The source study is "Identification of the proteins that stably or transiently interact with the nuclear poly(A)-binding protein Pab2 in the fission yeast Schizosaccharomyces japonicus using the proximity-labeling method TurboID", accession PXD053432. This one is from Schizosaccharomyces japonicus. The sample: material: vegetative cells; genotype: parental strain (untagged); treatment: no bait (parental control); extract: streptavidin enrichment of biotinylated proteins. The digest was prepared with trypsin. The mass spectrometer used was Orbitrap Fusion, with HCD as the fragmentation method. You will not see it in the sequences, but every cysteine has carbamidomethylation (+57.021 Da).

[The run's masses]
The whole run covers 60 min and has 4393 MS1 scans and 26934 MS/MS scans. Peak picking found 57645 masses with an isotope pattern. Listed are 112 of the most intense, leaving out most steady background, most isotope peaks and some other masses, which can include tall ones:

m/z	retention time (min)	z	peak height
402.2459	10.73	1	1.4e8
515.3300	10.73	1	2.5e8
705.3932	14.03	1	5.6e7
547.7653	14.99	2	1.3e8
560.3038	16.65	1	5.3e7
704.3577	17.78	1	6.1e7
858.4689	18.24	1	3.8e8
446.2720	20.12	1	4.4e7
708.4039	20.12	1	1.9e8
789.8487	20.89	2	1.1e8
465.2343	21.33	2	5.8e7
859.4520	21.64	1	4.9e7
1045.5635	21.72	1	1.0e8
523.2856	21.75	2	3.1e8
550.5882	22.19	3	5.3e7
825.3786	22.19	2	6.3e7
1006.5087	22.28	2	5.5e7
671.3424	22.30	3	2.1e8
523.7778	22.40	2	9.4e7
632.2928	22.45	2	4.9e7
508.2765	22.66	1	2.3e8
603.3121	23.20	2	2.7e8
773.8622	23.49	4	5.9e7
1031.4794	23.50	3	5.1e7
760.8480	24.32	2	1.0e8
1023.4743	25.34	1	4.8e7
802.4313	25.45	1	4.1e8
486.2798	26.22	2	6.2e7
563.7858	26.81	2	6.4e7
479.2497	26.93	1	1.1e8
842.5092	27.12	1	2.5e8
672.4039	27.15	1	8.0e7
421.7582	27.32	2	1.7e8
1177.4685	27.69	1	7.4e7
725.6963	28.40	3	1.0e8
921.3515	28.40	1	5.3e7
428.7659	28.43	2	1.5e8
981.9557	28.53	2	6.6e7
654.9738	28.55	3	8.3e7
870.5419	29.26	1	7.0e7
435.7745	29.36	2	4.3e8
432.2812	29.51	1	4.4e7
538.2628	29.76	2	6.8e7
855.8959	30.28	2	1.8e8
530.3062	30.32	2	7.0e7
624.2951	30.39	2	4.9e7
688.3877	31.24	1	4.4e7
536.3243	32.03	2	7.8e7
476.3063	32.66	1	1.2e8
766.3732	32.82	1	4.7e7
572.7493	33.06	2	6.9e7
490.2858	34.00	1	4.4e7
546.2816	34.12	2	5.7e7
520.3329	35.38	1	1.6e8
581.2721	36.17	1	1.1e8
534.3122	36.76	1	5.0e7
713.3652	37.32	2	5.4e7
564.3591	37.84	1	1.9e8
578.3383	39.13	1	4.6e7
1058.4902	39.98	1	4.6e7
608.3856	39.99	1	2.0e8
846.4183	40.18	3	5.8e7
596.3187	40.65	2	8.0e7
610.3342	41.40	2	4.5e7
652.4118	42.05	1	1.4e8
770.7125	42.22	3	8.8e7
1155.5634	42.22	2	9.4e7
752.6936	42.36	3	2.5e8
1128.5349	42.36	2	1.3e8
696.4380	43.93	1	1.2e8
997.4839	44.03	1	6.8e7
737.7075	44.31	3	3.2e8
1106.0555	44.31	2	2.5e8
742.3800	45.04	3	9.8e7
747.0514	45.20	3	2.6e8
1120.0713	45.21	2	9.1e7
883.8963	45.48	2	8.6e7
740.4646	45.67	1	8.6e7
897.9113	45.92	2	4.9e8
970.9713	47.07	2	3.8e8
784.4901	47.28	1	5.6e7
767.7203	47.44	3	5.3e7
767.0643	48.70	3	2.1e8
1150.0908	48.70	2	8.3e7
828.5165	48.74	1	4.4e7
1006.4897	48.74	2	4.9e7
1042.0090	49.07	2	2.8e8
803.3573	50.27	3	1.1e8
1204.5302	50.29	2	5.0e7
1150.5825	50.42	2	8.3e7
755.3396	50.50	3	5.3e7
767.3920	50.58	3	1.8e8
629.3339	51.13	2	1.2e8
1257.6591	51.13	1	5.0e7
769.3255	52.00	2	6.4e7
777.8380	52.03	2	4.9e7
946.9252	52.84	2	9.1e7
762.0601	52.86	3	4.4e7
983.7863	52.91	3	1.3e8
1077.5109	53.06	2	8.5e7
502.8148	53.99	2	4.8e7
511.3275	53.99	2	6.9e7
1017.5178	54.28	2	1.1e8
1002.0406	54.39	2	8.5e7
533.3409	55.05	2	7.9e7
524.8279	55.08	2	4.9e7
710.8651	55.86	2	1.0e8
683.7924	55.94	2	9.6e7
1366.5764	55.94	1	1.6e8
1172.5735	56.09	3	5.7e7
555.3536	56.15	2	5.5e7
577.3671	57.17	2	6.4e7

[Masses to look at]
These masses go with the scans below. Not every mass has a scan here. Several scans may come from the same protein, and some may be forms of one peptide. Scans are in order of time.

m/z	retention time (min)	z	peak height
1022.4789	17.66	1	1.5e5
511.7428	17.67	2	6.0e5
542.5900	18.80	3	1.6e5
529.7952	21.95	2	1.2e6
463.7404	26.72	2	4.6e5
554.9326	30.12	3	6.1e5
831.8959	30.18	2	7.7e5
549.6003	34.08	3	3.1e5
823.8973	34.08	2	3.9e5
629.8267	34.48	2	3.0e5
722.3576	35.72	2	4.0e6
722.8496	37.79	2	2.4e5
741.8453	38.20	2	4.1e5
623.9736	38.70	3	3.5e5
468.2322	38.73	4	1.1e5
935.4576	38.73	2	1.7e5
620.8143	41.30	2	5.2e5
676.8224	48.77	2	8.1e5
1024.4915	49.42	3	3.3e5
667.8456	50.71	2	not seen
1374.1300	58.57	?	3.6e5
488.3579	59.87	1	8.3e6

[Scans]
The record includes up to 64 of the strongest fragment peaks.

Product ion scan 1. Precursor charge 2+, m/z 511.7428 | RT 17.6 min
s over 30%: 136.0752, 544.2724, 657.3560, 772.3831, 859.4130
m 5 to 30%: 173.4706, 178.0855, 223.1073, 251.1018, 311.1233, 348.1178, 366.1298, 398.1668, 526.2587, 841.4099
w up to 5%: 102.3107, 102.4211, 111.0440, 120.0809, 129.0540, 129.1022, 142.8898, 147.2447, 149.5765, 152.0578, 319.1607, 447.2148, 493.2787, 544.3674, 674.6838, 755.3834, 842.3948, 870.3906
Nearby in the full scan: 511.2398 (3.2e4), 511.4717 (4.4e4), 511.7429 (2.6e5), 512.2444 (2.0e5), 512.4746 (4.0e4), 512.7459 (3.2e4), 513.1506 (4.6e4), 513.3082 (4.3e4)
Top candidate: YSDLPQGDK [0.99]
From: Glutamine synthetase (gln1, B6JVF1)
Explained peaks:
  129.1022 y1-18
  136.0752 imm. Y
  223.1073 a2
  251.1018 b2
  319.1607 y3
  348.1178 b3-18
  366.1298 b3
  398.1668 int. PQGD
  447.2148 y4
  526.2587 y5-18
  544.2724 y5
  657.3560 y6
  772.3831 y7
  841.4099 y8-18
  842.3948 y8-17
  859.4130 y8

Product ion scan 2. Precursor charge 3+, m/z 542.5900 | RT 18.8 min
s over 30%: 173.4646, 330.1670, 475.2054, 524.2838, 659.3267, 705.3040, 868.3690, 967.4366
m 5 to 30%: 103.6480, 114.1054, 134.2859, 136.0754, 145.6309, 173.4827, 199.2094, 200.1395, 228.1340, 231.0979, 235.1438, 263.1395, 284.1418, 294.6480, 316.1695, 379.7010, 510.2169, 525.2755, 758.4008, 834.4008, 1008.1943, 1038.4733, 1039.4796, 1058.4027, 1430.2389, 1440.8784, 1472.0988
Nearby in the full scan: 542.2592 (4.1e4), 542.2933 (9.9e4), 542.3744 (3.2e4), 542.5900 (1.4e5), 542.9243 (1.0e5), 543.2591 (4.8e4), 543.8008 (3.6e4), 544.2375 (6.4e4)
Top candidate: HAEHIAVYGEENEK [0.90]
From: Glutamine synthetase (gln1, B6JVF1)
Explained peaks:
  136.0754 imm. Y
  235.1438 int. VY-28
  263.1395 int. VY
  294.6480 b5(2+)
  330.1670 b6(2+)
  379.7010 b7(2+)
  475.2054 b4
  659.3267 b6
  705.3040 y6
  758.4008 b7
  868.3690 y7
  967.4366 y8
  1038.4733 y9
  1039.4796 y9 iso1

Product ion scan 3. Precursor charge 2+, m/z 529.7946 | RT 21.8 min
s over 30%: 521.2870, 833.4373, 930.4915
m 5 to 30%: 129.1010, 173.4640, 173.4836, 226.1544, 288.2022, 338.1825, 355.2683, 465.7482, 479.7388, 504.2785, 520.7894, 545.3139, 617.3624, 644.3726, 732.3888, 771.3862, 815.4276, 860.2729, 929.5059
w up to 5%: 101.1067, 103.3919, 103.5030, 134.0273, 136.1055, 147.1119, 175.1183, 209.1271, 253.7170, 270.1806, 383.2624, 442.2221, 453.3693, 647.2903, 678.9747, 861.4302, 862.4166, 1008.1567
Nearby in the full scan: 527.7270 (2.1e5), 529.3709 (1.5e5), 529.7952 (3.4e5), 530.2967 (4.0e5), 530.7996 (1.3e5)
Top candidate: KPTDISELR [0.99]
From: Glutamine synthetase (gln1, B6JVF1)
Explained peaks:
  101.1067 a1
  175.1183 y1
  209.1271 b2-17
  226.1544 b2
  288.2022 y2
  442.2221 b4
  465.7482 y8(2+)
  504.2785 y4
  520.7894 parent-18(2+)
  521.2870 parent-17(2+)
  617.3624 y5
  732.3888 y6
  771.3862 b7
  815.4276 y7-18
  833.4373 y7
  930.4915 y8

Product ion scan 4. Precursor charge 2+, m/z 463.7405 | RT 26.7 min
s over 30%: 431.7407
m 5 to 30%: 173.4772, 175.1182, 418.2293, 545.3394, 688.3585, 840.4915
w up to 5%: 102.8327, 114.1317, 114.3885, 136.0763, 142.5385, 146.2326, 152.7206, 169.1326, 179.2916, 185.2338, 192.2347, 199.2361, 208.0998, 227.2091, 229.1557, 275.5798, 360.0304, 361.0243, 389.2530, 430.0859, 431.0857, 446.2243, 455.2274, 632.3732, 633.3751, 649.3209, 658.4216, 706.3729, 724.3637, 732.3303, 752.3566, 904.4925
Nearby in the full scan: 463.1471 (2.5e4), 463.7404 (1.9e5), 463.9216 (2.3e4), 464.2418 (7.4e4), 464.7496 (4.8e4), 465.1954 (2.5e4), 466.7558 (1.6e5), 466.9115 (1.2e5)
Top candidate: no reliable match

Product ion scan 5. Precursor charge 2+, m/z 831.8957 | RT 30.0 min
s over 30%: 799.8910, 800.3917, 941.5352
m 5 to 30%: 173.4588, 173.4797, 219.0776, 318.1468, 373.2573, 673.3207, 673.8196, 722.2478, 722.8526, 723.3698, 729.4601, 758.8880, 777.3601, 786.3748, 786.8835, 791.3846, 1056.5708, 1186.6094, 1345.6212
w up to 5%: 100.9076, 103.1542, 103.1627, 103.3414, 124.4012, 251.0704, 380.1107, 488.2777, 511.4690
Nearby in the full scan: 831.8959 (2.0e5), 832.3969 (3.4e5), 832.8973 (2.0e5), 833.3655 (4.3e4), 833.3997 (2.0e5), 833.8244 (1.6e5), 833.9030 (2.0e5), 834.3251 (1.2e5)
Top candidate: M(+15.99)AVCEDPDKLDVVR [0.99]
From: Nucleotide-sugar phosphatase (SJAG_04579, B6K773)
Explained peaks:
  219.0776 b2
  318.1468 b3
  373.2573 y3
  488.2777 y4
  673.3207 y11(2+)
  673.8196 y11(2+) iso1
  722.2478 b6
  722.8526 y12(2+)
  729.4601 y6
  799.8910 parent-64(2+)
  941.5352 y8
  1056.5708 y9
  1345.6212 y11

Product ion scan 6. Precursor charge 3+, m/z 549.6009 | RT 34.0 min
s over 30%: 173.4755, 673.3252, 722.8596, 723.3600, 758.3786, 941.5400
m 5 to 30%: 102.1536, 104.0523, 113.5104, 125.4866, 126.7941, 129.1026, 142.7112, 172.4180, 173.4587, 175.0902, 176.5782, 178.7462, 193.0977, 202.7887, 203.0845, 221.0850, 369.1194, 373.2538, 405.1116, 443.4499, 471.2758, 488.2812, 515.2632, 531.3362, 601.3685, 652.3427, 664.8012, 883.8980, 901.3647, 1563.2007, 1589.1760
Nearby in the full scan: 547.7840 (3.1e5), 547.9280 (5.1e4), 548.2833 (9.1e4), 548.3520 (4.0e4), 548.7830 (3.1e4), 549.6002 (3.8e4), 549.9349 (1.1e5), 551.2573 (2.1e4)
Against scan 5, this peptide measures about 16.00 Da lighter. The peaks in common include that scan's y3, y4, y8, y11(2+) and y12(2+). Moved by the same mass: scan 5's b2 to 203.0845.
Top candidate: MAVCEDPDKLDVVR [0.99]
From: Nucleotide-sugar phosphatase (SJAG_04579, B6K773)
Explained peaks:
  104.0523 imm. M
  175.0902 a2
  203.0845 b2
  373.2538 y3
  471.2758 y8(2+)
  488.2812 y4
  601.3685 y5
  673.3252 y11(2+)
  722.8596 y12(2+)
  723.3600 y12(2+) iso1
  758.3786 y13(2+)
  941.5400 y8

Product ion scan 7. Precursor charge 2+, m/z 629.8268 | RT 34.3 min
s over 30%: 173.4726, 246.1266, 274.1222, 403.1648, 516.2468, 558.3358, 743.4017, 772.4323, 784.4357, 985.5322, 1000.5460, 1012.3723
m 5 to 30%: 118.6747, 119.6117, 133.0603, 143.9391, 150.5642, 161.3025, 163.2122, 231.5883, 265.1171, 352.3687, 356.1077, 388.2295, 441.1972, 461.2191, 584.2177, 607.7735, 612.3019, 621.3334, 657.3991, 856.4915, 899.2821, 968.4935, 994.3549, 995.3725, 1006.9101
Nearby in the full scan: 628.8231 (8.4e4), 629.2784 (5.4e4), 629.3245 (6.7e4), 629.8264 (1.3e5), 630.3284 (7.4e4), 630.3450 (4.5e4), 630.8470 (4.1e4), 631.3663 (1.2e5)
Top candidate: CIELIPSNANK [0.65]; alternatively other [0.35]
From: Nucleotide-sugar phosphatase (SJAG_04579, B6K773), if the peptide is right
Explained peaks:
  246.1266 a2
  274.1222 b2
  403.1648 b3
  516.2468 b4
  743.4017 y7
  856.4915 y8
  985.5322 y9

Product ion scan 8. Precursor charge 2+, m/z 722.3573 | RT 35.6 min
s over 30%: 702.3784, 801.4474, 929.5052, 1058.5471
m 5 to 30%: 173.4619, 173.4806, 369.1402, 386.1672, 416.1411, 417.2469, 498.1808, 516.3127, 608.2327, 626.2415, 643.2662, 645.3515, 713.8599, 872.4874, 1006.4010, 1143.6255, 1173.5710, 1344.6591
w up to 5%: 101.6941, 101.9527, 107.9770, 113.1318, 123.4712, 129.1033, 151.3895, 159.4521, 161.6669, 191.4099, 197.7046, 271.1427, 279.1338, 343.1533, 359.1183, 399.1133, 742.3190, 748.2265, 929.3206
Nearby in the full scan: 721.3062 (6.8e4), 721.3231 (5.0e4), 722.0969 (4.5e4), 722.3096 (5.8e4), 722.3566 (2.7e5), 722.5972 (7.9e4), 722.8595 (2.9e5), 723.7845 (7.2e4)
Top candidate: VGNDEGAVGEVLER [0.99]
From: Nucleotide-sugar phosphatase (SJAG_04579, B6K773)
Explained peaks:
  129.1033 a2
  271.1427 b3
  359.1183 int. NDE
  369.1402 b4-17
  386.1672 b4
  416.1411 int. GNDE
  417.2469 y3
  498.1808 b5-17
  516.3127 y4
  626.2415 b7-17
  643.2662 b7
  645.3515 y5
  702.3784 y6
  801.4474 y7
  872.4874 y8
  929.5052 y9
  1058.5471 y10
  1173.5710 y11
  1344.6591 y13

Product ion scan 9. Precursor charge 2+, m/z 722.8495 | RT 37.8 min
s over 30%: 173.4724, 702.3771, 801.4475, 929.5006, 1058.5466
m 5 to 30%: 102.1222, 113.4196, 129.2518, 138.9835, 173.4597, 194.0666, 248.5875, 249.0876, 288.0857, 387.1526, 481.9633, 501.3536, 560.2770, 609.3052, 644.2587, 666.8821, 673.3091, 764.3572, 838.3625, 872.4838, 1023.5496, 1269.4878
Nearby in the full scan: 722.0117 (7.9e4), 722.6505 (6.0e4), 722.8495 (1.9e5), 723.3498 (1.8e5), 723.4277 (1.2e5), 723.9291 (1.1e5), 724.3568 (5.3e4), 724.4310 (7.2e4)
Relative to scan 8, this peptide measures about 0.98 Da heavier. Shared peaks include that scan's y6, y7, y8, y9 and y10. Shifted by that mass: scan 8's b4 to 387.1526, b7 to 644.2587.
Top candidate: VGN(+0.98)DEGAVGEVLER [0.85]; alternatively other [0.15]
From: Nucleotide-sugar phosphatase (SJAG_04579, B6K773)
Explained peaks:
  387.1526 b4
  644.2587 b7
  673.3091 y13(2+)
  702.3771 y6
  801.4475 y7
  872.4838 y8
  929.5006 y9
  1058.5466 y10

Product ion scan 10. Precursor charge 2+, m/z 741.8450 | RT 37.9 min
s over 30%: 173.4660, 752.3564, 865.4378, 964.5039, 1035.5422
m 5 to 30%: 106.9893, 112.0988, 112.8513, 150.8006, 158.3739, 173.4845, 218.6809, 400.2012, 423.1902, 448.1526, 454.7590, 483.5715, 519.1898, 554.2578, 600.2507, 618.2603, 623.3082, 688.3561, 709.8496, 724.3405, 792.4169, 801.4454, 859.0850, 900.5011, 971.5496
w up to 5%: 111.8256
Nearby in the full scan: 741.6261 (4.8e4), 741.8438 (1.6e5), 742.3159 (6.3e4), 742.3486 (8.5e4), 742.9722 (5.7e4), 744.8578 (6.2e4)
Top candidate: ADGGM(+15.99)AVIESLM(+15.99)EK [0.90]
From: Glutamine synthetase (gln1, B6JVF1)
Explained peaks:
  423.1902 y3
  448.1526 b5
  519.1898 b6
  554.2578 b7-64
  600.2507 b7-18
  618.2603 b7
  623.3082 y5
  688.3561 y6-64
  709.8496 parent-64(2+)
  752.3564 y6
  865.4378 y7
  964.5039 y8
  971.5496 y9-64
  1035.5422 y9

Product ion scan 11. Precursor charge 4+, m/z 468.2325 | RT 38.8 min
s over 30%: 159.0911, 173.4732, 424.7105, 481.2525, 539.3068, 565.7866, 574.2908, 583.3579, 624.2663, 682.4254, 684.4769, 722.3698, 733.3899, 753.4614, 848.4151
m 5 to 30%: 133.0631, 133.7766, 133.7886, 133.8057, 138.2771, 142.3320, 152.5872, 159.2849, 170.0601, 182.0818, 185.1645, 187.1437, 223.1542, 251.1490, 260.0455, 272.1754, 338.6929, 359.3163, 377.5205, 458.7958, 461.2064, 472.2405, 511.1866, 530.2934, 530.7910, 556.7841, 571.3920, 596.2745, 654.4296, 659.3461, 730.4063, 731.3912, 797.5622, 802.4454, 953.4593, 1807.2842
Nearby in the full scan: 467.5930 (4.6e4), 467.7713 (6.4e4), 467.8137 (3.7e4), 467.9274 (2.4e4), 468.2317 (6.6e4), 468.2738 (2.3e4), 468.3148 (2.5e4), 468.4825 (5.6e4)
Top candidate: IM(+15.99)AEYVWIDGHNHLR [0.99]
From: Glutamine synthetase (gln1, B6JVF1)
Explained peaks:
  159.0911 imm. W
  424.7105 y7(2+)
  461.2064 b4
  472.2405 y8-18(2+)
  481.2525 y8(2+)
  511.1866 int. M(+15.99)AEY
  539.3068 y4
  565.7866 y9-17(2+)
  574.2908 y9(2+)
  596.2745 a5
  624.2663 b5
  659.3461 y5-17
  733.3899 y6
  848.4151 y7

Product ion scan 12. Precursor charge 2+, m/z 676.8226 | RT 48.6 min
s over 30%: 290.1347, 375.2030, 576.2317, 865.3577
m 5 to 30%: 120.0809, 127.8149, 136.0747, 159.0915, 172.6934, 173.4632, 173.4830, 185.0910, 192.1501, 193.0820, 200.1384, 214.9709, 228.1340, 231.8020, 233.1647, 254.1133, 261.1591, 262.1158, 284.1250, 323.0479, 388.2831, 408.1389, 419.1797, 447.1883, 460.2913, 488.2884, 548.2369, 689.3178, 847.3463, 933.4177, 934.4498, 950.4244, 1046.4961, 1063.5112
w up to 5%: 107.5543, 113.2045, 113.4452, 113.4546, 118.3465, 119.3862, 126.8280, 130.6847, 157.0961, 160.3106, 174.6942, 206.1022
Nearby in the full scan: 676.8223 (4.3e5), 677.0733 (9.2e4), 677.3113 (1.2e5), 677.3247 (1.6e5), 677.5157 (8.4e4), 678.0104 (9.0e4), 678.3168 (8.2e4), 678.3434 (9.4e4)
Top candidate: IFNIPADYEPSS [0.99]
From: Nucleotide-sugar phosphatase (SJAG_04579, B6K773)
Explained peaks:
  120.0809 imm. F
  136.0747 imm. Y
  157.0961 int. PS-28
  185.0910 int. PS
  193.0820 y2
  200.1384 int. NI-28
  228.1340 int. NI
  233.1647 a2
  261.1591 b2
  284.1250 int. PAD
  290.1347 y3
  375.2030 b3
  408.1389 int. DYE
  419.1797 y4
  447.1883 int. PADY
  460.2913 a4
  488.2884 b4
  576.2317 int. PADYE
  847.3463 y8-18
  865.3577 y8
  1063.5112 b9

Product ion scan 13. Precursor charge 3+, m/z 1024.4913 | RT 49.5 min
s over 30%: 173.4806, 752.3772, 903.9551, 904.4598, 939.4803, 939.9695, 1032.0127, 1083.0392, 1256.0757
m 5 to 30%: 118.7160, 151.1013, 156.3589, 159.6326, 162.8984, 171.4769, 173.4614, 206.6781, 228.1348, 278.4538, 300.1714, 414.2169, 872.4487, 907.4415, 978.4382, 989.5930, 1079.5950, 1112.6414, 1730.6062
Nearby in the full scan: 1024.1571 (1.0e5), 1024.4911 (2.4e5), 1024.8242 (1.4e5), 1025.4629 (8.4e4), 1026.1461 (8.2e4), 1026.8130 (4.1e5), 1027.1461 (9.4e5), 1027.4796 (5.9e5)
Top candidate: IWNFDGSSTGQAPGENSDTLLKPVAM(+15.99)YR at M+1 [0.60]; alternatively other [0.40]
From: Glutamine synthetase (gln1, B6JVF1), if the peptide is right
Explained peaks:
  300.1714 b2
  414.2169 b3
  752.3772 y6
  903.9551 y16(2+)
  904.4598 y16(2+) iso1
  939.4803 y17(2+)
  1032.0127 y19(2+)

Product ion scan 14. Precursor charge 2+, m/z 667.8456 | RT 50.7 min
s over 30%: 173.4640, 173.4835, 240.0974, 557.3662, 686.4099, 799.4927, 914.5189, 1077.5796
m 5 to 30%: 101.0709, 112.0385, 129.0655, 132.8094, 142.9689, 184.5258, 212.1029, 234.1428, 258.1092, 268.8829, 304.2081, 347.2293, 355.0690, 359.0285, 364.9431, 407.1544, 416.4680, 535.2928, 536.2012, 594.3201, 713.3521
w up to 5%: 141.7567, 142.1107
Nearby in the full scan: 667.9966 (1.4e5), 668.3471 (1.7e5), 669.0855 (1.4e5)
Top candidate: (+42.01)-SQYDIEPLLSK [0.99]
From: Glutamine synthetase (gln1, B6JVF1)
Explained peaks:
  101.0709 imm. Q
  234.1428 y2
  240.0974 b2-18
  258.1092 b2
  347.2293 y3
  407.1544 int. QYD
  536.2012 b4
  557.3662 y5
  594.3201 y10-18(2+)
  686.4099 y6
  799.4927 y7
  914.5189 y8
  1077.5796 y9

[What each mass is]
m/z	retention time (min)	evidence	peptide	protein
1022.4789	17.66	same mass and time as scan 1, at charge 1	YSDLPQGDK	gln1
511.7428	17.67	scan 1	YSDLPQGDK	gln1
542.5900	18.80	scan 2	HAEHIAVYGEENEK	gln1
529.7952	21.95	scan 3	KPTDISELR	gln1
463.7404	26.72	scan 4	unknown	-
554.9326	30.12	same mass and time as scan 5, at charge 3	M(+15.99)AVCEDPDKLDVVR	Nucleotide-sugar phosphatase (B6K773)
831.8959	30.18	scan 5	M(+15.99)AVCEDPDKLDVVR	Nucleotide-sugar phosphatase (B6K773)
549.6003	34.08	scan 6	MAVCEDPDKLDVVR	Nucleotide-sugar phosphatase (B6K773)
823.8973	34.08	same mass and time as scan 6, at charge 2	MAVCEDPDKLDVVR	Nucleotide-sugar phosphatase (B6K773)
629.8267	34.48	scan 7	CIELIPSNANK (uncertain)	Nucleotide-sugar phosphatase (B6K773), if the peptide is right
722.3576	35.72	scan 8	VGNDEGAVGEVLER	Nucleotide-sugar phosphatase (B6K773)
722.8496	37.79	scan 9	VGN(+0.98)DEGAVGEVLER	Nucleotide-sugar phosphatase (B6K773)
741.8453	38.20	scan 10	ADGGM(+15.99)AVIESLM(+15.99)EK	gln1
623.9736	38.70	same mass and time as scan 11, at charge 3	IM(+15.99)AEYVWIDGHNHLR	gln1
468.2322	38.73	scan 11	IM(+15.99)AEYVWIDGHNHLR	gln1
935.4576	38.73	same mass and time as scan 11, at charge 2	IM(+15.99)AEYVWIDGHNHLR	gln1
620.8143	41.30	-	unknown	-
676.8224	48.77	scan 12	IFNIPADYEPSS	Nucleotide-sugar phosphatase (B6K773)
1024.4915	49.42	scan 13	IWNFDGSSTGQAPGENSDTLLKPVAM(+15.99)YR at M+1 (uncertain)	gln1, if the peptide is right
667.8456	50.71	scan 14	(+42.01)-SQYDIEPLLSK	gln1
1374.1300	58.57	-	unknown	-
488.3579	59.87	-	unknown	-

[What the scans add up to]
- Scans 1, 2, 3, 10, 11 and 14: 6 peptides of Glutamine synthetase (gln1, B6JVF1). These scans cover residues 2-12, 19-42, 51-59, 246-259 and 264-277 of its 341 residues. Scan 13 may belong here too.
- Scans 5, 6, 8, 9 and 12: 3 peptides of Nucleotide-sugar phosphatase (SJAG_04579, B6K773). These scans cover residues 174-187 and 276-301 of its 301 residues. Scan 7 may belong here too.